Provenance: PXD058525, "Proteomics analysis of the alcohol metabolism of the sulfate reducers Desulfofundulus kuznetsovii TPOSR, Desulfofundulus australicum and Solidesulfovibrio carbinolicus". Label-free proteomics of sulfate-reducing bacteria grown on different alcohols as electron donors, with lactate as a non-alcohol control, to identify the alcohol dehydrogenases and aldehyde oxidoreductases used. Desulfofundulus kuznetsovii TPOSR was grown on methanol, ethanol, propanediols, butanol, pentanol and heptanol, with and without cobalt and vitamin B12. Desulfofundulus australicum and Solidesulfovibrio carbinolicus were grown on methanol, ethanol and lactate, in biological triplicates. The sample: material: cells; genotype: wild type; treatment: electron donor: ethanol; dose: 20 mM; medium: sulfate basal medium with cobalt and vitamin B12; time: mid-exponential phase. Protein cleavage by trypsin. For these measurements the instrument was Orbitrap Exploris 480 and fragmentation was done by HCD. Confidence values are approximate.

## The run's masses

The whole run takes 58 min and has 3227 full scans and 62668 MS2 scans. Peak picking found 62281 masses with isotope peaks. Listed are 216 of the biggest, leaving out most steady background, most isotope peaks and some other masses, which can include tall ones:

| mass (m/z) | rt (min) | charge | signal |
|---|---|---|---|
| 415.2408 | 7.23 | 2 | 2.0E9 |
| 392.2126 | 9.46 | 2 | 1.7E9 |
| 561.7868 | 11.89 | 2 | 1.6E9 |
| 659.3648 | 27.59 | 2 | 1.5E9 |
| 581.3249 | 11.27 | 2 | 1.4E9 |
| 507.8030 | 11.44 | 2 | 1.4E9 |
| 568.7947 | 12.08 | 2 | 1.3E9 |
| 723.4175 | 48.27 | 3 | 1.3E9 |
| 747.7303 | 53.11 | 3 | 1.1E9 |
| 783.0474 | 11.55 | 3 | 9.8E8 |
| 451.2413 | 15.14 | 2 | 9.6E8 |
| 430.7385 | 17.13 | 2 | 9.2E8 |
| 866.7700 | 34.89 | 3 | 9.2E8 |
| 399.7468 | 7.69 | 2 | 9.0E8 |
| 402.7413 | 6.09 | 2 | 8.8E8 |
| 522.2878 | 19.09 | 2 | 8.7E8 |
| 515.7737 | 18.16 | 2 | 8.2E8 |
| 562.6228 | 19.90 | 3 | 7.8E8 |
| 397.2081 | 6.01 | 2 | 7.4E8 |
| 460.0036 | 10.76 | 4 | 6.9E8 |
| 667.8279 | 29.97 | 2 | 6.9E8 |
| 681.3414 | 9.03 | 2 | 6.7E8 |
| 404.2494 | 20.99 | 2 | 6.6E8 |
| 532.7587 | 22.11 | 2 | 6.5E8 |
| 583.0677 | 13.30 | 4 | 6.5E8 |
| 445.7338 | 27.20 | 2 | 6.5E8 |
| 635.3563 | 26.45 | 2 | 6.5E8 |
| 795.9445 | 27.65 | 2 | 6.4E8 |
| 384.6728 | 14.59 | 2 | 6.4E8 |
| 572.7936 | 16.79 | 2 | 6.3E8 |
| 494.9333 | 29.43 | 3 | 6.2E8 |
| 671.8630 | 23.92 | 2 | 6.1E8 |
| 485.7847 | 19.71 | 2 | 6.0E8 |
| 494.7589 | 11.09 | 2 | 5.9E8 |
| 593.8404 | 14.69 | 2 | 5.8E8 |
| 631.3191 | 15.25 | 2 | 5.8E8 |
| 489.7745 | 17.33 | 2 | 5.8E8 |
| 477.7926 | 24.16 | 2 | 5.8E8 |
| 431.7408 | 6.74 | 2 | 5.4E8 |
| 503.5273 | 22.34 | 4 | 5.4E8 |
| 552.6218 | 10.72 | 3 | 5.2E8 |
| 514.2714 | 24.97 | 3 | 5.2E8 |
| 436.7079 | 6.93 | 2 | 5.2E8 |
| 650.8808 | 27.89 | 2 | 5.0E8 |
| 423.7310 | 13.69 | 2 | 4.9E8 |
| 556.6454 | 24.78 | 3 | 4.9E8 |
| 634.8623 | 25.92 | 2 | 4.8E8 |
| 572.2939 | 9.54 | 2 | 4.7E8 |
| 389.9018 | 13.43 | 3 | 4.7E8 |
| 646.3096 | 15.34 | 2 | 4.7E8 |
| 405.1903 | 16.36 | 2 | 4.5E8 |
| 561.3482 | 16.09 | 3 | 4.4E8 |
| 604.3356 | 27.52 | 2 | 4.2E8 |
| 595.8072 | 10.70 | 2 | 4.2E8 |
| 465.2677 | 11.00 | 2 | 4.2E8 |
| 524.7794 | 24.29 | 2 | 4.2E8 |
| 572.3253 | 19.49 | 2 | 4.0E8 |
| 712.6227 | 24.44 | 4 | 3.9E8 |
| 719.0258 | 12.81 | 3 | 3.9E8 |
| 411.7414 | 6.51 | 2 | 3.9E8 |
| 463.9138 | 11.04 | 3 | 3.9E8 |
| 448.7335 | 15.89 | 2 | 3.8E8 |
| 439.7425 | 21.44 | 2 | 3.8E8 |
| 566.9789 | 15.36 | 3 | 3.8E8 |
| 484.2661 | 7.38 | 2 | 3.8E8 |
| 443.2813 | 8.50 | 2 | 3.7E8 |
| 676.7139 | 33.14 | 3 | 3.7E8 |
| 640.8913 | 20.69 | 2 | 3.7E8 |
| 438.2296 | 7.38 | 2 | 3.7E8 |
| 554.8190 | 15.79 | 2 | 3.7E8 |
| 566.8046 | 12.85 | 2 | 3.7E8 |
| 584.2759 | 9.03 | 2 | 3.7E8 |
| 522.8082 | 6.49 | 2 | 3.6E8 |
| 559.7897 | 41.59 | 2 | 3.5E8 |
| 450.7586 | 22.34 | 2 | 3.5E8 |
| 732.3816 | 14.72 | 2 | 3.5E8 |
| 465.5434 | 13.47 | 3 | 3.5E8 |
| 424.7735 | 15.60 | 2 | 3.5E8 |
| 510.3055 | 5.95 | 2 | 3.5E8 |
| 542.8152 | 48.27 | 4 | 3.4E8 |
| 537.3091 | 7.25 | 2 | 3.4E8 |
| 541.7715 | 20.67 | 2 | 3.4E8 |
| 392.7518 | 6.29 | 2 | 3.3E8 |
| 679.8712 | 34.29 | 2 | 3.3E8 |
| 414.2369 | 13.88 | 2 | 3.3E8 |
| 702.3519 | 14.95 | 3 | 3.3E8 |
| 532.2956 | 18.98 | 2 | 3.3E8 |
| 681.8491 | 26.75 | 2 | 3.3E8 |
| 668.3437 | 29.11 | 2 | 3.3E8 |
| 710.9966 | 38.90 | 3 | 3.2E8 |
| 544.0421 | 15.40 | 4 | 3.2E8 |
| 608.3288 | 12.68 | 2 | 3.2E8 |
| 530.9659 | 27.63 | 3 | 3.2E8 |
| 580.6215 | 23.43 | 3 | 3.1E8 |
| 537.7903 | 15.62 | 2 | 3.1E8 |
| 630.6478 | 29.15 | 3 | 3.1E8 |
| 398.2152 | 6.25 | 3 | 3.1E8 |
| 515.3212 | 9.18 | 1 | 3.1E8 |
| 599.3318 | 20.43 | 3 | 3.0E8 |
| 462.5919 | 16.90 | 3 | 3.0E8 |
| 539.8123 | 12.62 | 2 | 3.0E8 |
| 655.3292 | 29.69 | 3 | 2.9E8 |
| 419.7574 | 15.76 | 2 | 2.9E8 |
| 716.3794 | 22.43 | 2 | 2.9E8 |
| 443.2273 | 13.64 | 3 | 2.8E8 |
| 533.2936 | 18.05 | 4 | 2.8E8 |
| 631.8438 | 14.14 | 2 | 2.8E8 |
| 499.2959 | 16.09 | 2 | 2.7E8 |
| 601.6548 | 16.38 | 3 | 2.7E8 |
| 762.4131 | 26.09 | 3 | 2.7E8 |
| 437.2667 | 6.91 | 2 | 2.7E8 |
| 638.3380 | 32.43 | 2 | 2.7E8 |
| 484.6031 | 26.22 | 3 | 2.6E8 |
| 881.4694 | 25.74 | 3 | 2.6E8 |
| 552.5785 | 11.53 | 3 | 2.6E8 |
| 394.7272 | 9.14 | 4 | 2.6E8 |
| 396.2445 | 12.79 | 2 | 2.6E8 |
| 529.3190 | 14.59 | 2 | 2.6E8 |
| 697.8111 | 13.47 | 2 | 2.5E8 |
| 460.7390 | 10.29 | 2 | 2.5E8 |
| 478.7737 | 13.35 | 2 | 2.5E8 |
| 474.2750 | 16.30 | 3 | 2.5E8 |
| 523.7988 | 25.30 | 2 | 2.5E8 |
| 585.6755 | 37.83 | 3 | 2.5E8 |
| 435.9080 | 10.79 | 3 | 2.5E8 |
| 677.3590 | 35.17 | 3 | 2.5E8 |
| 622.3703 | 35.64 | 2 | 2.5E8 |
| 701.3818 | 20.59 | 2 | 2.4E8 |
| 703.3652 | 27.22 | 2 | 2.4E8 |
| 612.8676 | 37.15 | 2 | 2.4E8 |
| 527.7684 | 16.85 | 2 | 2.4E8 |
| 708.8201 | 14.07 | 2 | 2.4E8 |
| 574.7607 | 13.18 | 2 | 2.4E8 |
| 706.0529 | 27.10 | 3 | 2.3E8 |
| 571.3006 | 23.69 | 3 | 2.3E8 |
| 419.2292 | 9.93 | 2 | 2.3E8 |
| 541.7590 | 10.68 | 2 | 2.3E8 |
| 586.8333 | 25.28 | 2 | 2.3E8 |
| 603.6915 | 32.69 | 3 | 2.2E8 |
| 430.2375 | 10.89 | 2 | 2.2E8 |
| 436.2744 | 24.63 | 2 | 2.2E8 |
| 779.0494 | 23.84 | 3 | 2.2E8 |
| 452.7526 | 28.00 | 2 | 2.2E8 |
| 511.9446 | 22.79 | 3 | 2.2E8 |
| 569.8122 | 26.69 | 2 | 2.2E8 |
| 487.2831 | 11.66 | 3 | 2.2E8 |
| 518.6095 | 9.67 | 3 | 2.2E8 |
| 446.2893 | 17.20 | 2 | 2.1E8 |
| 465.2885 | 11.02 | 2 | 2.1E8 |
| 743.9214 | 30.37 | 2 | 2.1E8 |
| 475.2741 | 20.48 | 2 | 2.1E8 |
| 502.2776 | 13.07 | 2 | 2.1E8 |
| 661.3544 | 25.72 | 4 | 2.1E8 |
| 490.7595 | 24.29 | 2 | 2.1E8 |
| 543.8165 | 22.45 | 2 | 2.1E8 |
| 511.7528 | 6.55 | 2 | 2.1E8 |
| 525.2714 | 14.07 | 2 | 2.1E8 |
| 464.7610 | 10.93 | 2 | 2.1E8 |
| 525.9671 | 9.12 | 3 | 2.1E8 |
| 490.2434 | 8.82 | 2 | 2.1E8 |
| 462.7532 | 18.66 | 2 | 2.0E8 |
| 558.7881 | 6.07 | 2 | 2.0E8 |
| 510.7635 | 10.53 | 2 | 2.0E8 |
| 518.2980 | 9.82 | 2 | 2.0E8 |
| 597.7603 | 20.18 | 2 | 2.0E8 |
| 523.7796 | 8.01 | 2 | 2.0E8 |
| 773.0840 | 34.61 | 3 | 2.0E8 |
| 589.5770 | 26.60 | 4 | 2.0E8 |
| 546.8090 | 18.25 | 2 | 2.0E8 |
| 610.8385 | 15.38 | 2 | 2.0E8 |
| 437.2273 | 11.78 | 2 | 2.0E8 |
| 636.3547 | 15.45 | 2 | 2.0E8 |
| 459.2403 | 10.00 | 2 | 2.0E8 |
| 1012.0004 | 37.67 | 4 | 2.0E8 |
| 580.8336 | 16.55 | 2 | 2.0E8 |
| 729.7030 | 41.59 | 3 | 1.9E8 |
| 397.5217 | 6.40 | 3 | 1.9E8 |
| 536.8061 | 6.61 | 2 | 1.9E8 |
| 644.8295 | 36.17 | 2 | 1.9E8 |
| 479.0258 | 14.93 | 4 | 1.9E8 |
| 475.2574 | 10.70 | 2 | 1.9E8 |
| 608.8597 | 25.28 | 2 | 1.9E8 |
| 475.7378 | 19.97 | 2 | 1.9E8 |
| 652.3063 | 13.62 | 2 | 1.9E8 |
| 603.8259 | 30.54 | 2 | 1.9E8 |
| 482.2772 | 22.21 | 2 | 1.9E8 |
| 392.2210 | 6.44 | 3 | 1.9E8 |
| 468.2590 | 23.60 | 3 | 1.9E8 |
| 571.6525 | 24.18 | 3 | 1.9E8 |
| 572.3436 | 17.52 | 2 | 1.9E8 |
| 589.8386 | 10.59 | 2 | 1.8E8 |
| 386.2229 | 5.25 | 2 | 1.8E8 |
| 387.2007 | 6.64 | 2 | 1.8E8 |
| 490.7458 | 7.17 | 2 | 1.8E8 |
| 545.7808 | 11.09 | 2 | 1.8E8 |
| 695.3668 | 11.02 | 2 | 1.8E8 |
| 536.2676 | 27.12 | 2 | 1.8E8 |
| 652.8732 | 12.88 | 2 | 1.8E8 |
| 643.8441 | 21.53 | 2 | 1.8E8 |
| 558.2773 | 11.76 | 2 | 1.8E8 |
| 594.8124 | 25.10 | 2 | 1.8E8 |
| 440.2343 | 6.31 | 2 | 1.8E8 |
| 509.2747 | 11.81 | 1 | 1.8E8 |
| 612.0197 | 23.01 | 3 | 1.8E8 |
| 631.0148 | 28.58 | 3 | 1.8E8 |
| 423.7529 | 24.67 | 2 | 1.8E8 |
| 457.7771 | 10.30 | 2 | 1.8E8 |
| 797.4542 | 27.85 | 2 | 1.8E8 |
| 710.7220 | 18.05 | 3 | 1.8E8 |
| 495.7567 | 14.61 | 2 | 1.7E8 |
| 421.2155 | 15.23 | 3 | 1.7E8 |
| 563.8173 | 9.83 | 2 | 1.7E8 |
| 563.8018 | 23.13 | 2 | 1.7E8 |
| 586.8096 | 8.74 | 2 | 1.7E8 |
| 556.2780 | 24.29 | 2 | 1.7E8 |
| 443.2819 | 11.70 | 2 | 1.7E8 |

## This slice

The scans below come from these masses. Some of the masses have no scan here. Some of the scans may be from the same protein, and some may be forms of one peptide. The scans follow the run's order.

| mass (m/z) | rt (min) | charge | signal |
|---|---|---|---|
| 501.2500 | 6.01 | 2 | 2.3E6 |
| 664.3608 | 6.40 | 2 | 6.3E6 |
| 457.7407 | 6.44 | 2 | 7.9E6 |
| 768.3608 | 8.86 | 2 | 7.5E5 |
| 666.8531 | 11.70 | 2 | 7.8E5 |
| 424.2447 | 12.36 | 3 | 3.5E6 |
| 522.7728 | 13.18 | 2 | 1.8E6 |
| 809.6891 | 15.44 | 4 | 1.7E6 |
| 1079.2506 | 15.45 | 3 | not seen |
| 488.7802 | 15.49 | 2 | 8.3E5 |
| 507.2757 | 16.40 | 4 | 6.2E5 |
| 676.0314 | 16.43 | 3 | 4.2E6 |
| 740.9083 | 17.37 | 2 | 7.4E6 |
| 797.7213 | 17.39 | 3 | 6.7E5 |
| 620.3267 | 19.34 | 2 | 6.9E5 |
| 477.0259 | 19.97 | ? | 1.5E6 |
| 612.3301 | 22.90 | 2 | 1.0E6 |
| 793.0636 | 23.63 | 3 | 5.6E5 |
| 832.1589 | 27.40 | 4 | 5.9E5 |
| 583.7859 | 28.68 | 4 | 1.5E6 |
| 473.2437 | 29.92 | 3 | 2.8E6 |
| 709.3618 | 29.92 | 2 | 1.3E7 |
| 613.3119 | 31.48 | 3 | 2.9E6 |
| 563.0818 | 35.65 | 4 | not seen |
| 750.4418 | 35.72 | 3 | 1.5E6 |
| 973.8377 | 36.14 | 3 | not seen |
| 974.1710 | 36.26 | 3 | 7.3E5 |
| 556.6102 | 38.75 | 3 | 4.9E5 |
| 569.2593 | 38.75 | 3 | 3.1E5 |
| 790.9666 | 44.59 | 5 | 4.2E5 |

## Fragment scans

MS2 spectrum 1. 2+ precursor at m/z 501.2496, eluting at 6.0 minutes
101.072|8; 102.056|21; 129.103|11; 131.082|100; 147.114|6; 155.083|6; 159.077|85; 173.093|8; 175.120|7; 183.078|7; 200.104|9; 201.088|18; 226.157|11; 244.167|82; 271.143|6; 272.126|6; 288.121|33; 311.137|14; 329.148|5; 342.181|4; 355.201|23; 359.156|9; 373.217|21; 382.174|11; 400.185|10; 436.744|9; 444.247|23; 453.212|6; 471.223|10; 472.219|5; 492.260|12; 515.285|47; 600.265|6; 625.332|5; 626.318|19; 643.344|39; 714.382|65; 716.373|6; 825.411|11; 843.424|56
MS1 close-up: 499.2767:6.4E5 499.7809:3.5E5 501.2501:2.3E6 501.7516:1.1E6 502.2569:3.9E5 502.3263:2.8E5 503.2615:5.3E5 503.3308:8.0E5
Ions assigned:
- 101.07: immonium Q
- 102.06: immonium E
- 129.10: y1-18
- 131.08: a2
- 147.11: y1
- 159.08: b2
- 173.09: internal AE-28
- 183.08: internal AE-18
- 200.10: internal AQ
- 201.09: internal AE
- 226.16: y2-18
- 244.17: y2
- 271.14: internal AQA
- 272.13: internal AEA
- 288.12: b3
- 311.14: internal EAQ-18
- 329.15: internal EAQ
- 342.18: internal AQAA
- 355.20: y3-18
- 359.16: b4
- 400.19: internal AEAQ
- 444.25: y4
- 515.29: y5
- 625.33: y6-18
- 626.32: y6-17
- 643.34: y6
- 714.38: y7
- 825.41: y8-18
- 843.42: y8
Peptide call: SAEAQAAEPK (99%)
From: DUF459 domain-containing protein (C3Y92_12300, A0A4P6HPF1, Solidesulfovibrio carbinolicus)

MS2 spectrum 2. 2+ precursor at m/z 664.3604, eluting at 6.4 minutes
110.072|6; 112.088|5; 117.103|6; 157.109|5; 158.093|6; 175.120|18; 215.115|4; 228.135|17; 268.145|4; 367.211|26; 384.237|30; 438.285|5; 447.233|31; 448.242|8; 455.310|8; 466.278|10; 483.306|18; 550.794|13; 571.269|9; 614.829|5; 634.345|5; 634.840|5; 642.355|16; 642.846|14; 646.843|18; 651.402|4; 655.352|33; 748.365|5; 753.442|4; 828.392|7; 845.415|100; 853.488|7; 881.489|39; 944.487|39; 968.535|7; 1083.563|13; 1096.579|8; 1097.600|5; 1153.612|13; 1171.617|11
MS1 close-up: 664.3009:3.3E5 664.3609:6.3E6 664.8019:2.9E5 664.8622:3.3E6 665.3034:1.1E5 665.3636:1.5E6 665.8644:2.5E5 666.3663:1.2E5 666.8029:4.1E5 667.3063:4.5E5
Ions assigned:
- 112.09: immonium R-17
- 157.11: y1-18
- 158.09: y1-17
- 175.12: y1
- 215.12: y2-17
- 228.14: b2
- 367.21: b3-17
- 384.24: b3
- 447.23: y4
- 455.31: a4
- 466.28: b4-17
- 483.31: b4
- 550.79: y10^2
- 614.83: y11^2
- 651.40: b6
- 655.35: parent-18^2
- 748.37: y7
- 828.39: y8-17
- 845.42: y8
- 853.49: a8
- 881.49: b8
- 944.49: y9
- 1083.56: y10-17
- 1096.58: b10
- 1153.61: b11
Peptide call: VQRVPATESQGR (99%)
From: Peptide chain release factor 1 (prfA, A0A4P6HP45, Solidesulfovibrio carbinolicus)

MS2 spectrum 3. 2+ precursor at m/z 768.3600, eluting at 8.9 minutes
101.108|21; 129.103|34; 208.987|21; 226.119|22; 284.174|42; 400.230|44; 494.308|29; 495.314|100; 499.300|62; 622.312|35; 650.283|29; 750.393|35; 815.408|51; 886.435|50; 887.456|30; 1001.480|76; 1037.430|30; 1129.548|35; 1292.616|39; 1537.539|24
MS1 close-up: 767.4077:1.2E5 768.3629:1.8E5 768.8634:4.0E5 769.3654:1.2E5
Ions assigned:
- 101.11: a1
- 226.12: b2-18
- 400.23: y3
- 499.30: y4
- 650.28: b5
- 815.41: y8
- 886.44: y9
- 1001.48: y10
- 1037.43: b10
- 1129.55: y11
- 1292.62: y12
Peptide call: KDYQDAGGSDVPQR (90%)
From: Sigma-54 factor interaction domain-containing protein (C3Y92_02015, A0A4V0YQF1, Solidesulfovibrio carbinolicus)

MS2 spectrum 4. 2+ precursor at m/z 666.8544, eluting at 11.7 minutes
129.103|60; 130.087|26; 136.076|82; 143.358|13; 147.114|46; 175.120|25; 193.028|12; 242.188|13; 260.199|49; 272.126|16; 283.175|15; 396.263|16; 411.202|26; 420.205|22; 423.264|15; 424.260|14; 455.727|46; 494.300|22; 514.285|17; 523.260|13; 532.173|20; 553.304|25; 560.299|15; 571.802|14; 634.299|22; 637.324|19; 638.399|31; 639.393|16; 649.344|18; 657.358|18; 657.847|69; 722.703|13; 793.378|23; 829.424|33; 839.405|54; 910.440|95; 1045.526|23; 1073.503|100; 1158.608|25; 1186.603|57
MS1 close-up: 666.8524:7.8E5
Ions assigned:
- 129.10: y1-18
- 130.09: y1-17
- 136.08: immonium Y
- 147.11: y1
- 242.19: y2-18
- 260.20: y2
- 411.20: b9-18^2
- 420.21: b9^2
- 423.26: y3
- 455.73: b10^2
- 494.30: y4
- 657.85: parent-18^2
- 839.41: b9
- 910.44: b10
- 1073.50: b11
- 1186.60: b12
Peptide call: RPSGAGPSEAYLK (85%)
From: Sigma-54 factor interaction domain-containing protein (C3Y92_02015, A0A4V0YQF1, Solidesulfovibrio carbinolicus)

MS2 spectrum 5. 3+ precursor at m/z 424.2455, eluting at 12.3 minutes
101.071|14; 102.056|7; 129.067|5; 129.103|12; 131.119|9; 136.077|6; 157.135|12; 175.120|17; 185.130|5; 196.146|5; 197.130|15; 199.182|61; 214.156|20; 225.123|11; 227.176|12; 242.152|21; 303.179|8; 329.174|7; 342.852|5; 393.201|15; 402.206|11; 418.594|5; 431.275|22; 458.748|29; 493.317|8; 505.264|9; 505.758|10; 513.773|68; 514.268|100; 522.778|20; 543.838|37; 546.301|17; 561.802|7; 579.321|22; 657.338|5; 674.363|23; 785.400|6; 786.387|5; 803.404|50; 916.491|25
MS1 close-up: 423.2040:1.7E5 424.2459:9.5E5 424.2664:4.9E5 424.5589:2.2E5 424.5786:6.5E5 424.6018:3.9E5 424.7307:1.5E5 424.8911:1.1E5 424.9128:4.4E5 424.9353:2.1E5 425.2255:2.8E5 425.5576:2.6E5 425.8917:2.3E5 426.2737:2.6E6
Ions assigned:
- 101.07: immonium Q
- 102.06: immonium E
- 175.12: y1
- 199.18: a2
- 214.16: internal LQ-28
- 227.18: b2
- 242.15: internal LQ
- 303.18: y2
- 329.17: y5-17^2
- 393.20: y6-18^2
- 402.21: y6^2
- 431.28: y3
- 458.75: y7^2
- 513.77: y8-18^2
- 514.27: y8-17^2
- 522.78: y8^2
- 546.30: y4
- 579.32: y9^2
- 657.34: y5-17
- 674.36: y5
- 785.40: y6-18
- 803.40: y6
- 916.49: y7
Peptide call: LLQIEQDKQR (99%)
From: Peptide chain release factor 1 (prfA, A0A4P6HP45, Solidesulfovibrio carbinolicus)

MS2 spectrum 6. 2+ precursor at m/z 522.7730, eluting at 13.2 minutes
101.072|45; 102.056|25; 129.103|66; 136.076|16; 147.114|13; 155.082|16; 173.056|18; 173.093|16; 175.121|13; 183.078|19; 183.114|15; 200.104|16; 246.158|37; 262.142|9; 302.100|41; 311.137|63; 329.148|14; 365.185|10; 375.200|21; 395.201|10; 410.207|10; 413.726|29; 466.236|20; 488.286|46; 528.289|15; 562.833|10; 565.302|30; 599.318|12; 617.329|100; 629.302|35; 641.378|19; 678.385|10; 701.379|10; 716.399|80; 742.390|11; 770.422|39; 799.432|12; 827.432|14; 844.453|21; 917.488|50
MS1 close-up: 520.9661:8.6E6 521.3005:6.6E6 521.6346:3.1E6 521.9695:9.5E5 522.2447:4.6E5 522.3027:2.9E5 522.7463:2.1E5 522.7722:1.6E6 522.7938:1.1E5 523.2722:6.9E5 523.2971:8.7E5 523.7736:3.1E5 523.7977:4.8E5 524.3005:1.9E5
Ions assigned:
- 101.07: immonium Q
- 102.06: a1
- 173.09: a2
- 175.12: y1
- 183.08: b2-18
- 200.10: internal AQ
- 246.16: y2
- 311.14: b3-18
- 329.15: b3
- 375.20: y3
- 410.21: b4-18
- 413.73: y7-18^2
- 488.29: y4
- 599.32: y5-18
- 617.33: y5
- 716.40: y6
- 827.43: y7-17
- 844.45: y7
Peptide call: EAQVELEAR (99%)
From: Peptide chain release factor 1 (prfA, A0A4P6HP45, Solidesulfovibrio carbinolicus)

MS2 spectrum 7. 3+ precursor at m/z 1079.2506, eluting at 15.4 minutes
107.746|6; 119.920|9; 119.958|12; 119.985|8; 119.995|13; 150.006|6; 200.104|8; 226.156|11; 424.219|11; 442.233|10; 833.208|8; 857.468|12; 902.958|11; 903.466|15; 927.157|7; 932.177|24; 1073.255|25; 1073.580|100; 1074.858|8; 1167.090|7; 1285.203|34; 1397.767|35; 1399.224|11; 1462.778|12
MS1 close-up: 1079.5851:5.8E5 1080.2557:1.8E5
Ions assigned:
- 200.10: b2
- 226.16: internal PK
- 424.22: b4-18
- 442.23: b4
- 902.96: y18^2
- 903.47: y18^2 M+1
- 1073.26: parent-18^3
- 1073.58: parent-17^3
- 1285.20: y26^2
- 1397.77: y28^2
Peptide call: QALEPKPAVNAAIKPPRSEPAAPASESGQAPR (60%)
From: DUF459 domain-containing protein (C3Y92_12300, A0A4P6HPF1, Solidesulfovibrio carbinolicus), if the peptide is right

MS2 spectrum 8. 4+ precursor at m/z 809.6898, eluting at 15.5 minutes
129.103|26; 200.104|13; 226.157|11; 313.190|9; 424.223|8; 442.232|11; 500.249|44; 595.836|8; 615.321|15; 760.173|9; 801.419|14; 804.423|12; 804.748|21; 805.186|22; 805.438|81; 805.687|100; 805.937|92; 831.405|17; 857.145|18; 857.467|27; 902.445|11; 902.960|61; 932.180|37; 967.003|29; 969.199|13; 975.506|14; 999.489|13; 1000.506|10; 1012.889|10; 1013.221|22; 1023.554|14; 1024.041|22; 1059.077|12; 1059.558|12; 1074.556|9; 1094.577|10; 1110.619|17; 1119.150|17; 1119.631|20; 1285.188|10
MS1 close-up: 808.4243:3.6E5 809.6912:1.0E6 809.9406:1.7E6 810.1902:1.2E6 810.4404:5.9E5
Ions assigned:
- 200.10: b2
- 226.16: internal PK
- 313.19: b3
- 424.22: b4-18
- 442.23: b4
- 500.25: y10^2
- 595.84: b12^2
- 615.32: y6
- 805.19: parent-18^4
- 805.44: parent-17^4
- 805.69: parent-17^4 M+1
- 805.94: parent-17^4 M+2
- 831.41: y8
- 857.15: y26^3
- 902.45: y9
- 902.96: y18^2
- 932.18: y28^3
- 967.00: y19^2
- 999.49: y10
- 1012.89: y30^3
- 1013.22: y30^3 M+1
- 1023.55: y20^2
- 1059.08: y21^2
- 1094.58: y22^2
- 1110.62: b22-17^2
- 1119.15: b22^2
- 1119.63: b11
- 1285.19: y26^2
Peptide call: QALEPKPAVNAAIKPPRSEPAAPASESGQAPR (90%)
From: DUF459 domain-containing protein (C3Y92_12300, A0A4P6HPF1, Solidesulfovibrio carbinolicus)

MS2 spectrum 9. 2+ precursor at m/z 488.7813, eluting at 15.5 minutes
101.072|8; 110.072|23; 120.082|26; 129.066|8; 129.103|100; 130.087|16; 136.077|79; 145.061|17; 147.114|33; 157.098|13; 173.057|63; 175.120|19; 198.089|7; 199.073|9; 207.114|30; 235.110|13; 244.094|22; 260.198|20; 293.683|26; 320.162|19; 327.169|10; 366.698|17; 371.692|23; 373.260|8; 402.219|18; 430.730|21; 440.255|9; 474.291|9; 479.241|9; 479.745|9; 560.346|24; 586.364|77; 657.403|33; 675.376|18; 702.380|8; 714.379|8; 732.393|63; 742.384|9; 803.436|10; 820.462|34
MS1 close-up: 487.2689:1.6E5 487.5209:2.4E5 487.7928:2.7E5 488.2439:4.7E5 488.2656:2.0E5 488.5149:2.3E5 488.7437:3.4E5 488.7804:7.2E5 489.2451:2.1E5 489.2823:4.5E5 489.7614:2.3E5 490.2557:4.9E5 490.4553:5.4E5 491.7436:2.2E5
Ions assigned:
- 101.07: internal GA-28
- 129.07: internal GA
- 129.10: a2
- 130.09: y1-17
- 136.08: immonium Y
- 147.11: y1
- 157.10: b2
- 207.11: internal YA-28
- 235.11: internal YA
- 260.20: y2
- 293.68: y6^2
- 320.16: b3
- 327.17: internal APTG
- 402.22: y8-17^2
- 440.26: internal PTGAI
- 586.36: y6
- 657.40: y7
- 803.44: y8-17
- 820.46: y8
Peptide call: GVYAPTGAIK (99%)
From: Uncharacterized protein (C3Y92_02860, A0A4P6HHJ1, Solidesulfovibrio carbinolicus)

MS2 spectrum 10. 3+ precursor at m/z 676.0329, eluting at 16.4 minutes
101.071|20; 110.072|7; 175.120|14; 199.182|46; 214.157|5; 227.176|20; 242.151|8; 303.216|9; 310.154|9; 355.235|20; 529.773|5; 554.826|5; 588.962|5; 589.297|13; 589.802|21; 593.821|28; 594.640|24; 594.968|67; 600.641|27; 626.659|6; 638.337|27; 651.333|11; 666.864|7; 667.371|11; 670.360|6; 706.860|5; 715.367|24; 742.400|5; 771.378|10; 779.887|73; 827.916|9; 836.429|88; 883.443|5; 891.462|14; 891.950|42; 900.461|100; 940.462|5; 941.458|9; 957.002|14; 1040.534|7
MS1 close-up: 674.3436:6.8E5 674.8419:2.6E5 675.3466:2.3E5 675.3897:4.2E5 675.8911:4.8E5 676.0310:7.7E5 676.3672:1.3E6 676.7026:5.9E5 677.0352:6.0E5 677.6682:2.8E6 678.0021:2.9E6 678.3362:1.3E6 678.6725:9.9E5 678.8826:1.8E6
Relative to scan 5, this peptide measures about 755.36 Da heavier. Shared peaks include scan 5's b2 and y1. Shifted by that mass, divided by the ion's charge: scan 5's y6^2 to 779.89 (y13^2 here), y7^2 to 836.43 (y14^2 here), y8^2 to 900.46 (y15^2 here), y9^2 to 957.00 (y16^2 here).
Ions assigned:
- 101.07: immonium Q
- 175.12: y1
- 199.18: a2
- 214.16: internal LQ-28
- 227.18: b2
- 242.15: internal LQ
- 355.24: b3
- 529.77: y9^2
- 593.82: y10^2
- 600.64: y15^3
- 638.34: y16^3
- 651.33: y11^2
- 670.36: parent-17^3
- 715.37: y12^2
- 771.38: y13-17^2
- 779.89: y13^2
- 827.92: y14-17^2
- 836.43: y14^2
- 891.95: y15-17^2
- 900.46: y15^2
- 957.00: y16^2
- 1040.53: y9-18
Peptide call: LLQIEQDKQRAEQEAAR (99%)
From: Peptide chain release factor 1 (prfA, A0A4P6HP45, Solidesulfovibrio carbinolicus)

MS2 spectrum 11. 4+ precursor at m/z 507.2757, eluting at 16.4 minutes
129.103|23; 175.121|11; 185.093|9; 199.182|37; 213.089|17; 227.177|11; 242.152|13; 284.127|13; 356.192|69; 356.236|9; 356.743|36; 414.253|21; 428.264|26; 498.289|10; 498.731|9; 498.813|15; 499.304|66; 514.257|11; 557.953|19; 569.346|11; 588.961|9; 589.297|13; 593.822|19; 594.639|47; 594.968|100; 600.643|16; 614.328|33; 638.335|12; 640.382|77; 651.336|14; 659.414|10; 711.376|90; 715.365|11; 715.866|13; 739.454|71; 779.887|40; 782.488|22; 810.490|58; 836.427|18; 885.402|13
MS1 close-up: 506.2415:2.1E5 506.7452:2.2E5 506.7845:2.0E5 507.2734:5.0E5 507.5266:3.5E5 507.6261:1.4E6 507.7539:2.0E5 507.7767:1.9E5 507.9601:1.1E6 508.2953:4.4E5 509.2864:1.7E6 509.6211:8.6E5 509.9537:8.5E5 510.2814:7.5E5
The same neutral mass as scan 10, at another charge and at about the same time. Shared peaks include scan 10's y1, y10^2, y11^2, y12^2, y13^2, y14^2, y15^3 and y16^3.
Ions assigned:
- 175.12: y1
- 199.18: a2
- 227.18: b2
- 557.95: y14^3
- 593.82: y10^2
- 600.64: y15^3
- 638.34: y16^3
- 651.34: y11^2
- 715.37: y12^2
- 715.87: y12^2 M+1
- 779.89: y13^2
- 836.43: y14^2
Peptide call: LLQIEQDKQRAEQEAAR (99%)
From: Peptide chain release factor 1 (prfA, A0A4P6HP45, Solidesulfovibrio carbinolicus)
Looks chimeric with: LREVAAVAPDAPVGR (3+, m/z 507.62): y4 428.26, y5 499.30, b5 569.35, y6 614.33, b6 640.38, b7 739.45, b8 810.49

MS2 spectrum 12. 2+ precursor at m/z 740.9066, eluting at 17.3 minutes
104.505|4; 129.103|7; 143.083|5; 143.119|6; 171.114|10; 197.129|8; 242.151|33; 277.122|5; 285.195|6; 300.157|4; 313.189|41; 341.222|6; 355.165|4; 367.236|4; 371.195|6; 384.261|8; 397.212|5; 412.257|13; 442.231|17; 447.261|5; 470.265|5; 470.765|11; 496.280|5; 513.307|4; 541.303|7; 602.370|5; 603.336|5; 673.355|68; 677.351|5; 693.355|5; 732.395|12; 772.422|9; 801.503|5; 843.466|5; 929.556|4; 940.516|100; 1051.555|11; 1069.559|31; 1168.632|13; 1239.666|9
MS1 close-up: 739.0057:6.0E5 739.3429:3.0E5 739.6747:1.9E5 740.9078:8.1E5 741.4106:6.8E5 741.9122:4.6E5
Ions assigned:
- 129.10: y1-18
- 143.08: b2
- 143.12: internal AV-28
- 171.11: internal AV
- 197.13: internal VP
- 242.15: b3
- 285.20: a4
- 300.16: internal AVE
- 313.19: b4
- 341.22: internal AVAV
- 355.17: internal PEQ
- 384.26: a5
- 397.21: internal AVEP
- 412.26: b5
- 447.26: y4
- 470.77: y9^2
- 513.31: a6
- 541.30: b6
- 673.36: y6
- 732.40: parent-17^2
- 772.42: y7
- 843.47: y8
- 940.52: y9
- 1051.56: y10-18
- 1069.56: y10
- 1168.63: y11
- 1239.67: y12
Peptide call: AAVAVEPAVPEQATK (99%)
From: DUF459 domain-containing protein (C3Y92_12300, A0A4P6HPF1, Solidesulfovibrio carbinolicus)

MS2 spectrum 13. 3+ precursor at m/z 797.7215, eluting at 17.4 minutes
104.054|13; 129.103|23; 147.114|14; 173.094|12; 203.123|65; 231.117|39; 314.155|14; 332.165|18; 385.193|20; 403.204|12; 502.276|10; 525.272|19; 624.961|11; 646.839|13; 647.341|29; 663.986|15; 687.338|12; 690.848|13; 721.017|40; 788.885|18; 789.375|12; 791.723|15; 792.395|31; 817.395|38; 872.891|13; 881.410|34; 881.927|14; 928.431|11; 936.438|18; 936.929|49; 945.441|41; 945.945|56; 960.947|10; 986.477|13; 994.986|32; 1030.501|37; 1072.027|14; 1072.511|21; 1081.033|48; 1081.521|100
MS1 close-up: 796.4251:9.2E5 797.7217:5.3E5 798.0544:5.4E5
Ions assigned:
- 104.05: immonium M
- 129.10: y1-18
- 147.11: y1
- 173.09: internal TA
- 203.12: a2
- 231.12: b2
- 314.16: b3-18
- 332.17: b3
- 385.19: b4-18
- 403.20: b4
- 502.28: b5
- 525.27: y5
- 687.34: y20^3
- 721.02: y21^3
- 788.89: y15^2
- 791.72: parent-18^3
- 817.40: y16^2
- 872.89: y17-17^2
- 881.41: y17^2
- 936.44: y18-18^2
- 936.93: y18-17^2
- 945.44: y18^2
- 945.95: y18^2 M+1
- 986.48: y19-17^2
- 994.99: y19^2
- 1030.50: y20^2
- 1072.03: y21-18^2
- 1072.51: y21-17^2
- 1081.03: y21^2
Peptide call: MVTAVQQGHSGLERGEADFGSSK (90%)
From: Sigma-54 factor interaction domain-containing protein (C3Y92_02015, A0A4V0YQF1, Solidesulfovibrio carbinolicus)

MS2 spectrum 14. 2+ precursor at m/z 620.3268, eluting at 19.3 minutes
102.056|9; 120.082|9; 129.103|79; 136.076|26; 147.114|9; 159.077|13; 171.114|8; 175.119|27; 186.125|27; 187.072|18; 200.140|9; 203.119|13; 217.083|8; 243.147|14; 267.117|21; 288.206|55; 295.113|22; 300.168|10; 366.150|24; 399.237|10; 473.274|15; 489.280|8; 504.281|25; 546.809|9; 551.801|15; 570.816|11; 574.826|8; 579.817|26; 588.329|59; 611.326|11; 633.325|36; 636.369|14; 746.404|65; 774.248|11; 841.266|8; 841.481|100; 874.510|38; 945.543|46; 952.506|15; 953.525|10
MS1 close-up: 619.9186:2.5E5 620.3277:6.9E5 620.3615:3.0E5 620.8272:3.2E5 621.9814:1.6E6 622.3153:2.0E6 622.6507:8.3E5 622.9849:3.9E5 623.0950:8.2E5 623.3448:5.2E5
Ions assigned:
- 102.06: immonium E
- 120.08: immonium F
- 175.12: y1
- 267.12: a2
- 295.11: b2
- 366.15: b3
- 399.24: y3-18
- 473.27: y8^2
- 504.28: y4
- 546.81: y9^2
- 588.33: parent-64^2
- 611.33: parent-18^2
- 633.33: y5
- 746.40: y6
- 874.51: y7
- 945.54: y8
Peptide call: M(+15.99)FAKLESLER (99%)
From: Peptide chain release factor 1 (prfA, A0A4P6HP45, Solidesulfovibrio carbinolicus)

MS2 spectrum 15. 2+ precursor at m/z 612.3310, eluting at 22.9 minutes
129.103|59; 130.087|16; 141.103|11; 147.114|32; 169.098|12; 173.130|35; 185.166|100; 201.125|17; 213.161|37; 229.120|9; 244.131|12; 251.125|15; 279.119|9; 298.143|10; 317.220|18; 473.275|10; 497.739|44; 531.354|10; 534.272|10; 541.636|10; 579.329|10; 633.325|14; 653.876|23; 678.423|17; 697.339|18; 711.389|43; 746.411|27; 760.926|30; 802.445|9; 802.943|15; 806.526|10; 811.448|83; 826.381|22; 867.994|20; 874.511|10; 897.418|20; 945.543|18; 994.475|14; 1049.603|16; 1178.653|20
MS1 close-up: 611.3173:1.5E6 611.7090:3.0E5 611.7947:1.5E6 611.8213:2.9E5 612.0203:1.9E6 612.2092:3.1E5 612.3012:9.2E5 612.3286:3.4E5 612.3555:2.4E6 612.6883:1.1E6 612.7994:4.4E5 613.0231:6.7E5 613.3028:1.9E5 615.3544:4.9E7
Against scan 14, the neutral mass is about 15.99 Da lighter. Shared peaks include that scan's y5, y6, y7, y8 and y8^2. Shifted by that mass: scan 14's b2 to 279.12.
Ions assigned:
- 251.13: a2
- 279.12: b2
- 473.28: y8^2
- 633.33: y5
- 746.41: y6
- 874.51: y7
- 945.54: y8
Peptide call: MFAKLESLER (90%)
From: Peptide chain release factor 1 (prfA, A0A4P6HP45, Solidesulfovibrio carbinolicus)
Looks chimeric with: IDPAEYAAMGGK (2+, m/z 611.79): y1 147.11, b2 229.12, y6 534.27, y7 697.34, y8 826.38, y9 897.42, y10 994.48

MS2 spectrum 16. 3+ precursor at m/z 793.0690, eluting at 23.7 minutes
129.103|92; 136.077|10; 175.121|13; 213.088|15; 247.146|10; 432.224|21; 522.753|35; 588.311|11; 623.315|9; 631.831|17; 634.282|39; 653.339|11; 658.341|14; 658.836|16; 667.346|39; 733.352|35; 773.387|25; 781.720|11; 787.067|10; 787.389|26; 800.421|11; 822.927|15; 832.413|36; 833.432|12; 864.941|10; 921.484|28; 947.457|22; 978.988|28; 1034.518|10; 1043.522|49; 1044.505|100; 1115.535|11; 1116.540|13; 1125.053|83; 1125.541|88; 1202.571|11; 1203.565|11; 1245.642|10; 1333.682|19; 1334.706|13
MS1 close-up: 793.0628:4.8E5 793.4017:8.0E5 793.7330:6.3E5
Ions assigned:
- 136.08: immonium Y
- 175.12: y1
- 213.09: internal PD
- 432.22: y3
- 522.75: y9^2
- 588.31: b9^2
- 623.32: b10-17^2
- 631.83: b10^2
- 634.28: y5
- 658.34: b11-18^2
- 658.84: b11-17^2
- 667.35: b11^2
- 733.35: y6
- 773.39: b13^2
- 787.07: parent-18^3
- 787.39: parent-17^3
- 800.42: y14^2
- 822.93: b14^2
- 832.41: y7
- 864.94: y15^2
- 921.48: y16^2
- 947.46: y8
- 978.99: y17^2
- 1034.52: y18-18^2
- 1043.52: y18^2
- 1044.51: y9
- 1115.54: y10
- 1116.54: y19-17^2
- 1125.05: y19^2
- 1202.57: y11
- 1203.57: y11 M+1
- 1245.64: b10-17
- 1333.68: b11
Peptide call: KYEDLERQLSAPDVVSDQER (90%)
From: Peptide chain release factor 1 (prfA, A0A4P6HP45, Solidesulfovibrio carbinolicus)

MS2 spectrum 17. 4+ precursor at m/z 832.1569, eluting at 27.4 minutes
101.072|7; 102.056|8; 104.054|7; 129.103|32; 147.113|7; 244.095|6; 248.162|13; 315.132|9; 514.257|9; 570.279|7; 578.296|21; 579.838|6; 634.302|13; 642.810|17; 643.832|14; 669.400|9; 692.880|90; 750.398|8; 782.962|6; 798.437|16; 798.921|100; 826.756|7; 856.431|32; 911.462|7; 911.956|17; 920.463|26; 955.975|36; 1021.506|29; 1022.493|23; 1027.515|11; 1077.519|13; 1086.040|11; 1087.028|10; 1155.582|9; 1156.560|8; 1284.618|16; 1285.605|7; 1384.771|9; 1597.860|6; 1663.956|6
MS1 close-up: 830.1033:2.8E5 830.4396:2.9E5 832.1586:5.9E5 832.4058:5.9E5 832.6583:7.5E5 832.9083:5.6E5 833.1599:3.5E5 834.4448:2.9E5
Ions assigned:
- 101.07: immonium Q
- 102.06: immonium E
- 104.05: immonium M
- 129.10: y1-18
- 147.11: y1
- 244.10: internal QD
- 248.16: y2
- 315.13: internal AQD
- 514.26: b9^2
- 578.30: b10^2
- 579.84: y10^2
- 634.30: b11-17^2
- 642.81: b11^2
- 669.40: b6
- 692.88: y12^2
- 750.40: y13^2
- 798.44: b7
- 798.92: y14^2
- 856.43: y15^2
- 911.46: y16-18^2
- 911.96: y16-17^2
- 920.46: y16^2
- 955.98: y17^2
- 1021.51: y18^2
- 1027.52: b9
- 1077.52: y19-17^2
- 1086.04: y19^2
- 1155.58: b10
- 1284.62: b11
- 1384.77: y12
Peptide call: KIAQDLEDNQEMAQDPDPEIRELAQAETK (99%)
From: Peptide chain release factor 1 (prfA, A0A4P6HP45, Solidesulfovibrio carbinolicus)

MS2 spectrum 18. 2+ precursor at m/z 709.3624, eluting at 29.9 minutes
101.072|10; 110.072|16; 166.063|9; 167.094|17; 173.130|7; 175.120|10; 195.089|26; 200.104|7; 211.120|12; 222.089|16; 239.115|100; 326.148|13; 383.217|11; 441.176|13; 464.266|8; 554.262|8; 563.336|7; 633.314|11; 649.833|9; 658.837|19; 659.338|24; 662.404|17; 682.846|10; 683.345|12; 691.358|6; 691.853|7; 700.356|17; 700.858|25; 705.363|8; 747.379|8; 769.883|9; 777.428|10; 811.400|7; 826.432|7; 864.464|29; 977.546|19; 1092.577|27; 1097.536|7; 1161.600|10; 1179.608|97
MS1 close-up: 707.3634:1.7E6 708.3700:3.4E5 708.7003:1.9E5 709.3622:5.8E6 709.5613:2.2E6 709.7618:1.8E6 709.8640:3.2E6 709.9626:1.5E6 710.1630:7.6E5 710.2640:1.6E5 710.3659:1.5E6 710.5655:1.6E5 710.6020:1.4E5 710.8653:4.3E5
Ions assigned:
- 110.07: immonium H
- 175.12: y1
- 211.12: a2
- 239.12: b2
- 326.15: b3
- 441.18: b4
- 464.27: y4
- 554.26: b5
- 563.34: y5
- 649.83: y12-18^2
- 658.84: y12^2
- 659.34: y12^2 M+1
- 662.40: y6
- 700.36: parent-18^2
- 700.86: parent-18^2 M+1
- 777.43: y7
- 864.46: y8
- 977.55: y9
- 1092.58: y10
- 1161.60: y11-18
- 1179.61: y11
Peptide call: THSDLSDVVAAFR (99%)
From: Peptide chain release factor 1 (prfA, A0A4P6HP45, Solidesulfovibrio carbinolicus)

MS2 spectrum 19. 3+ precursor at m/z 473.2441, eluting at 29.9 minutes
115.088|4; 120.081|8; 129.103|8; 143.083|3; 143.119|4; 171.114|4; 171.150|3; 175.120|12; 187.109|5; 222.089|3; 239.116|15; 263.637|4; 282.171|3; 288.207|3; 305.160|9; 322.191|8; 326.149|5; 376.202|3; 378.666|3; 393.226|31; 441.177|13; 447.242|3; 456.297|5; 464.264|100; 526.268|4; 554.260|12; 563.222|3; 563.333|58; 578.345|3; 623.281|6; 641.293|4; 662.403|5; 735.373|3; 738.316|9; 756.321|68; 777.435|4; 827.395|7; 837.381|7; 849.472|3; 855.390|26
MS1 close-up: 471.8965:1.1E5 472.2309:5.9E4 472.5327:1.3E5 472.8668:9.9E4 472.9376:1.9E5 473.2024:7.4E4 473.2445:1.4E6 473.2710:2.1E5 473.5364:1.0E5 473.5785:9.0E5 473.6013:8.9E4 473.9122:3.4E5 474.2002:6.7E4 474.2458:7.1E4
Same neutral mass as scan 18, in a different charge state and at about the same time. The peaks in common include scan 18's b3, b4, b5, y1, y4, y5, y6 and y7.
Ions assigned:
- 115.09: internal AA-28
- 120.08: immonium F
- 143.08: internal AA
- 143.12: internal VA-28
- 171.11: internal VA
- 175.12: y1
- 239.12: b2
- 282.17: y5^2
- 305.16: y2-17
- 322.19: y2
- 326.15: b3
- 376.20: y3-17
- 378.67: b7^2
- 393.23: y3
- 441.18: b4
- 447.24: y4-17
- 464.26: y4
- 526.27: a5
- 554.26: b5
- 563.33: y5
- 623.28: b6-18
- 641.29: b6
- 662.40: y6
- 738.32: b7-18
- 756.32: b7
- 777.44: y7
- 827.40: a8
- 837.38: b8-18
- 855.39: b8
Peptide call: THSDLSDVVAAFR (99%)
From: Peptide chain release factor 1 (prfA, A0A4P6HP45, Solidesulfovibrio carbinolicus)

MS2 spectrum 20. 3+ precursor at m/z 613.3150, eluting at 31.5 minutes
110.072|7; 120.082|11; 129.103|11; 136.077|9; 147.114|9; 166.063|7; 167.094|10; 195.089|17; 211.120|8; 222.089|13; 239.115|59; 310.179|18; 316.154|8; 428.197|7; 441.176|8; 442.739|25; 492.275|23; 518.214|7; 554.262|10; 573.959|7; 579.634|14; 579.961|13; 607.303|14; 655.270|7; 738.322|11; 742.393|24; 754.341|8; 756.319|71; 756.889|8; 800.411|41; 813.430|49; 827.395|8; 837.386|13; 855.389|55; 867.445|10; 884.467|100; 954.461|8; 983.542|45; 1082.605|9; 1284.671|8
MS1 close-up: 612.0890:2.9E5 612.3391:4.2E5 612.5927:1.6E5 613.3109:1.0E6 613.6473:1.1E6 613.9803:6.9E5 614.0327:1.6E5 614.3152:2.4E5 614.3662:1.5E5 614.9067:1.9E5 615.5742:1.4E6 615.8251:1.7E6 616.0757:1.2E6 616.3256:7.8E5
Against scan 19, the neutral mass is about 420.21 Da heavier. Shared peaks include scan 19's b2, b4, b5, b7 and b8. Shifted by that mass, divided by the ion's charge: scan 19's y2 to 742.39 (y5 here), y3 to 813.43 (y6 here), y4 to 884.47 (y7 here), y5 to 983.54 (y8 here), y5^2 to 492.28 (y8^2 here).
Ions assigned:
- 110.07: immonium H
- 120.08: immonium F
- 129.10: y1-18
- 136.08: immonium Y
- 147.11: y1
- 211.12: a2
- 239.12: b2
- 310.18: y2
- 316.15: internal SDL
- 428.20: b8^2
- 441.18: b4
- 442.74: y7^2
- 492.28: y8^2
- 554.26: b5
- 607.30: parent-18^3
- 742.39: y5
- 756.32: b7
- 756.89: y13^2
- 800.41: y14^2
- 813.43: y6
- 827.40: a8
- 837.39: b8-18
- 855.39: b8
- 867.45: y7-17
- 884.47: y7
- 954.46: b9
- 983.54: y8
- 1082.61: y9
- 1284.67: y11
Peptide call: THSDLSDVVAAFREYK (90%)
From: Peptide chain release factor 1 (prfA, A0A4P6HP45, Solidesulfovibrio carbinolicus)

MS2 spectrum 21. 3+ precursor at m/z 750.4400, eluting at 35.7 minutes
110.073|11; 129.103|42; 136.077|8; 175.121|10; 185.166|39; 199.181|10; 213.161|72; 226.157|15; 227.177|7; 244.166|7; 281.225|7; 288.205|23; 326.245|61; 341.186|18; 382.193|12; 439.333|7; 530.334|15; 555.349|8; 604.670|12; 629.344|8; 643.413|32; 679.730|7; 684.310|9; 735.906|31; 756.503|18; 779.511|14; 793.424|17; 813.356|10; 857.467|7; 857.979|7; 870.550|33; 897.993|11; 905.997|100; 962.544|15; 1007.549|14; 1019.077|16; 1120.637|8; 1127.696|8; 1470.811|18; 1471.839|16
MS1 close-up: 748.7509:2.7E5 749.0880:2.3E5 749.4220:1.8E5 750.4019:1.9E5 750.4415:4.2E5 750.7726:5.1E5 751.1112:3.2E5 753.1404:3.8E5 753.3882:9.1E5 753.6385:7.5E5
Ions assigned:
- 175.12: y1
- 185.17: a2
- 199.18: internal LL-28
- 213.16: b2
- 226.16: internal PK
- 227.18: internal LL
- 288.21: y2
- 326.25: b3
- 341.19: internal PKD
- 439.33: b4
- 530.33: y4
- 555.35: y9-18^2
- 643.41: y5
- 684.31: internal PKDPMD
- 735.91: y12^2
- 756.50: y6
- 779.51: b7
- 793.42: y13^2
- 857.47: y14^2
- 870.55: y7
- 906.00: y15^2
- 962.54: y16^2
- 1019.08: y17^2
- 1127.70: y9
- 1470.81: y12
Peptide call: VLLLPKDPMDEKNILLEIR (99%)
From: Peptide chain release factor 1 (prfA, A0A4P6HP45, Solidesulfovibrio carbinolicus)

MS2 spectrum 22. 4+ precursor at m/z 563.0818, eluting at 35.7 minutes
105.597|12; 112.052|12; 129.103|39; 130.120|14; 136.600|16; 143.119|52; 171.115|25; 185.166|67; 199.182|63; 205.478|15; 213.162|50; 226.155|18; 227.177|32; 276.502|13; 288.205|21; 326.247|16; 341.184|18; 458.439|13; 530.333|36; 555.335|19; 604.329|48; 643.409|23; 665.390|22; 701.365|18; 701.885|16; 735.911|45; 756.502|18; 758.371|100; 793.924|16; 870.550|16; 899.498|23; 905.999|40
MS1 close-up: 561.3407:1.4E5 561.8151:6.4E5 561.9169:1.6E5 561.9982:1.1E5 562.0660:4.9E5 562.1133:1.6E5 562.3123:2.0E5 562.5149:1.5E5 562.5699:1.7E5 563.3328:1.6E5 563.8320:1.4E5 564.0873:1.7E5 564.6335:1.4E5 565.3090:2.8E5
Same neutral mass as scan 21, at another charge and at about the same time. Shared peaks include scan 21's b3, y2, y4, y5, y6, y7, y12^2 and y15^2.
Ions assigned:
- 185.17: a2
- 199.18: internal LL-28
- 213.16: b2
- 226.16: internal PK
- 227.18: internal LL
- 288.21: y2
- 326.25: b3
- 341.18: internal PKD
- 530.33: y4
- 555.34: y9-18^2
- 604.33: y15^3
- 643.41: y5
- 735.91: y12^2
- 756.50: y6
- 870.55: y7
- 906.00: y15^2
Peptide call: VLLLPKDPMDEKNILLEIR (99%)
From: Peptide chain release factor 1 (prfA, A0A4P6HP45, Solidesulfovibrio carbinolicus)

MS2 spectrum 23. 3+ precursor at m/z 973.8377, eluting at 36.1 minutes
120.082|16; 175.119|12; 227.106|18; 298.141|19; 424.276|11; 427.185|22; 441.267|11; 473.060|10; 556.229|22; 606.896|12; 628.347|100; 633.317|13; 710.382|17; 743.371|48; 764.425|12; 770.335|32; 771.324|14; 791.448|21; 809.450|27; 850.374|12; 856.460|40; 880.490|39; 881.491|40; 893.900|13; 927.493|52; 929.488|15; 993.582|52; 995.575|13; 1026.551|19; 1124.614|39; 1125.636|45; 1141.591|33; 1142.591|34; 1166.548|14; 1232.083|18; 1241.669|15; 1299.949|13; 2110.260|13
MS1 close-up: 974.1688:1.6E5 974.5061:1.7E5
Ions assigned:
- 175.12: y1
- 227.11: internal PE
- 298.14: internal PEA
- 427.19: internal PEAE
- 556.23: internal PEAEE
- 628.35: y5
- 710.38: b7
- 743.37: y6
- 791.45: b8-18
- 809.45: b8
- 856.46: y7
- 880.49: b9
- 881.49: b9 M+1
- 927.49: y8
- 993.58: b10
- 1026.55: y9
- 1124.61: b11
- 1141.59: y10
- 1142.59: y10 M+1
Peptide call: IHTSAVTVAIMPEAEEVDVAIDPNELR (90%)
From: Peptide chain release factor 1 (prfA, A0A4P6HP45, Solidesulfovibrio carbinolicus)

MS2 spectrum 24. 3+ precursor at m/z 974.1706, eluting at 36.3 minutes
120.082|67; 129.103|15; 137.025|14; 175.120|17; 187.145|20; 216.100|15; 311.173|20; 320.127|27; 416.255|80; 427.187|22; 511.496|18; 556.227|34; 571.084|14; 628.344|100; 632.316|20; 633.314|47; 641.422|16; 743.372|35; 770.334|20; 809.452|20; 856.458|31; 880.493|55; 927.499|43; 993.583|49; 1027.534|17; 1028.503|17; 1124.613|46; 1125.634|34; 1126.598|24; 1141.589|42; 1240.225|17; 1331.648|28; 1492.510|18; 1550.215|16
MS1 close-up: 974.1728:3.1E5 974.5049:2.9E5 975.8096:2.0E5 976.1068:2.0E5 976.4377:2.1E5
Ions assigned:
- 175.12: y1
- 427.19: internal PEAE
- 556.23: internal PEAEE
- 628.34: y5
- 743.37: y6
- 809.45: b8
- 856.46: y7
- 880.49: b9
- 927.50: y8
- 993.58: b10
- 1124.61: b11
- 1141.59: y10
Peptide call: IHTSAVTVAIMPEAEEVDVAIDPNELR with an M+1 precursor (90%)
From: Peptide chain release factor 1 (prfA, A0A4P6HP45, Solidesulfovibrio carbinolicus)

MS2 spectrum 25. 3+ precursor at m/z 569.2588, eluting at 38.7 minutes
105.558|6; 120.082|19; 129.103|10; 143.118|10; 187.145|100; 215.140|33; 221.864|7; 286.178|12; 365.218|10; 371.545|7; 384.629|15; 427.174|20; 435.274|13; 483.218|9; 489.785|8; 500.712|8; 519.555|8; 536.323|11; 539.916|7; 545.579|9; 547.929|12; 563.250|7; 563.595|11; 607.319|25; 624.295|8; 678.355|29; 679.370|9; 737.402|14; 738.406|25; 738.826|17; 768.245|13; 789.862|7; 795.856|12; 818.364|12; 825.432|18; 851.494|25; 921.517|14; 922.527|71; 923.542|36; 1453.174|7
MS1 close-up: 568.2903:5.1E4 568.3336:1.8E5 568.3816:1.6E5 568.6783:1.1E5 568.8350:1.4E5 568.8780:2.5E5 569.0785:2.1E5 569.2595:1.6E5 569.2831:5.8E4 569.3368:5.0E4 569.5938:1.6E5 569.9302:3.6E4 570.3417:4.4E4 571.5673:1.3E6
Ions assigned:
- 120.08: immonium F
- 435.27: y3
- 545.58: y16^3
- 563.25: parent-18^3
- 607.32: y5
- 624.30: y11^2
- 678.36: y6
- 738.83: y14^2
- 768.25: b9
- 825.43: y7
Peptide call: AGTGGDEAALFAGDLFR with a calcium ion in place of two protons (+37.947 Da); the site is not settled (40%)
From: Peptide chain release factor 1 (prfA, A0A4P6HP45, Solidesulfovibrio carbinolicus), if the peptide is right

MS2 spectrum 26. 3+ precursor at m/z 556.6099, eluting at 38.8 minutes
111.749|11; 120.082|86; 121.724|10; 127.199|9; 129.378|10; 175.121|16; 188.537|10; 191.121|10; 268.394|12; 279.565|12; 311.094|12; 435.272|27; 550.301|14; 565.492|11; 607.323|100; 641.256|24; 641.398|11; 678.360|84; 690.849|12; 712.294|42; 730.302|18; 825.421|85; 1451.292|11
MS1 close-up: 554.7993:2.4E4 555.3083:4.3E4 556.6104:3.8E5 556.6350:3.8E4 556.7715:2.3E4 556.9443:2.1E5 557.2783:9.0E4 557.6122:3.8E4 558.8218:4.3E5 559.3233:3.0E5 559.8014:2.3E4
Ions assigned:
- 120.08: immonium F
- 175.12: y1
- 435.27: y3
- 550.30: y4
- 607.32: y5
- 641.26: b8-18
- 678.36: y6
- 712.29: b9-18
- 730.30: b9
- 825.42: y7
Peptide call: AGTGGDEAALFAGDLFR (90%)
From: Peptide chain release factor 1 (prfA, A0A4P6HP45, Solidesulfovibrio carbinolicus)

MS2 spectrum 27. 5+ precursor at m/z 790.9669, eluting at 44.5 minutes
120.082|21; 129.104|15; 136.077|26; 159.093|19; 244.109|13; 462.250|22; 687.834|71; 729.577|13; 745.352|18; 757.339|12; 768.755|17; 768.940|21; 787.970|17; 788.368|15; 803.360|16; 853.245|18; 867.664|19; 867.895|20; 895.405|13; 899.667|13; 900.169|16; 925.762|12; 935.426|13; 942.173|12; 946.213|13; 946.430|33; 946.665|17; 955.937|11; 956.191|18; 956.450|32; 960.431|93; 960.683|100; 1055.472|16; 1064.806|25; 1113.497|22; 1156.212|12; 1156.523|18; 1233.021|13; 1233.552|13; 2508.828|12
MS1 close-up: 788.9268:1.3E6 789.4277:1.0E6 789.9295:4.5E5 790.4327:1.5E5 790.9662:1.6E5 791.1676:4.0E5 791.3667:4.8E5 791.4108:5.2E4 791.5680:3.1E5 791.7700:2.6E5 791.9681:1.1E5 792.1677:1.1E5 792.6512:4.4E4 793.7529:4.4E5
Ions assigned: none
Peptide call: unknown

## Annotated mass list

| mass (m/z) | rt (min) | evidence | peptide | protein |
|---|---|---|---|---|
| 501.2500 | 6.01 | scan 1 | SAEAQAAEPK | DUF459 domain-containing protein (A0A4P6HPF1) |
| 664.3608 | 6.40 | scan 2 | VQRVPATESQGR | prfA |
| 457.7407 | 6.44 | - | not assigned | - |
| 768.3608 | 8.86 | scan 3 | KDYQDAGGSDVPQR | Sigma-54 factor interaction domain-containing protein (A0A4V0YQF1) |
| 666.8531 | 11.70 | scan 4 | RPSGAGPSEAYLK | Sigma-54 factor interaction domain-containing protein (A0A4V0YQF1) |
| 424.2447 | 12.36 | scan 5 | LLQIEQDKQR | prfA |
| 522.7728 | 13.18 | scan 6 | EAQVELEAR | prfA |
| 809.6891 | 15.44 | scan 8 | QALEPKPAVNAAIKPPRSEPAAPASESGQAPR | DUF459 domain-containing protein (A0A4P6HPF1) |
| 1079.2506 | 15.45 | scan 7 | QALEPKPAVNAAIKPPRSEPAAPASESGQAPR (uncertain) | DUF459 domain-containing protein (A0A4P6HPF1), if the peptide is right |
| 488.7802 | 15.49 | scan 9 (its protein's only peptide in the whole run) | GVYAPTGAIK | Uncharacterized protein (A0A4P6HHJ1) (rests on one peptide) |
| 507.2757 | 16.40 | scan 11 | LLQIEQDKQRAEQEAAR | prfA |
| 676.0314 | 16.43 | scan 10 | LLQIEQDKQRAEQEAAR | prfA |
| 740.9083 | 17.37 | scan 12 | AAVAVEPAVPEQATK | DUF459 domain-containing protein (A0A4P6HPF1) |
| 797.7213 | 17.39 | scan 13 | MVTAVQQGHSGLERGEADFGSSK | Sigma-54 factor interaction domain-containing protein (A0A4V0YQF1) |
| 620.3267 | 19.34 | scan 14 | M(+15.99)FAKLESLER | prfA |
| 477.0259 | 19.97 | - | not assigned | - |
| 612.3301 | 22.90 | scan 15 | MFAKLESLER | prfA |
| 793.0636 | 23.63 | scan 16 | KYEDLERQLSAPDVVSDQER | prfA |
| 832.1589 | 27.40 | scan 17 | KIAQDLEDNQEMAQDPDPEIRELAQAETK | prfA |
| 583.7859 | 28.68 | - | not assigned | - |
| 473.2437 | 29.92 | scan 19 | THSDLSDVVAAFR | prfA |
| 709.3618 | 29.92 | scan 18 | THSDLSDVVAAFR | prfA |
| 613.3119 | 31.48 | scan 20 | THSDLSDVVAAFREYK | prfA |
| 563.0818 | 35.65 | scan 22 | VLLLPKDPMDEKNILLEIR | prfA |
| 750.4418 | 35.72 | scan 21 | VLLLPKDPMDEKNILLEIR | prfA |
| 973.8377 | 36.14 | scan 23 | IHTSAVTVAIMPEAEEVDVAIDPNELR | prfA |
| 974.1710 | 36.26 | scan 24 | IHTSAVTVAIMPEAEEVDVAIDPNELR with an M+1 precursor | prfA |
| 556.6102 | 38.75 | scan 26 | AGTGGDEAALFAGDLFR | prfA |
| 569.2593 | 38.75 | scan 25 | AGTGGDEAALFAGDLFR with a calcium ion in place of two protons (+37.947 Da) (unlocalised) (only a guess) | prfA, if the peptide is right |
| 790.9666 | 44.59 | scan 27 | not assigned | - |

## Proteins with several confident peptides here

- Scans 1, 8 and 12: 3 peptides of DUF459 domain-containing protein (C3Y92_12300, A0A4P6HPF1, Solidesulfovibrio carbinolicus). These scans cover residues 65-121 of its 331 residues. Scan 7 may belong here too.
- Scans 2, 5, 6, 10, 11, 14, 15, 16, 17, 18, 19, 20, 21, 22, 23, 24 and 26: 12 peptides of Peptide chain release factor 1 (prfA, A0A4P6HP45, Solidesulfovibrio carbinolicus). These scans cover residues 1-30, 37-81, 85-93, 96-131, 182-220 and 275-291 of its 357 residues. Scan 25 may belong here too.
- Scans 3, 4 and 13: 3 peptides of Sigma-54 factor interaction domain-containing protein (C3Y92_02015, A0A4V0YQF1, Solidesulfovibrio carbinolicus). These scans cover residues 7-19, 304-326 and 779-792 of its 830 residues.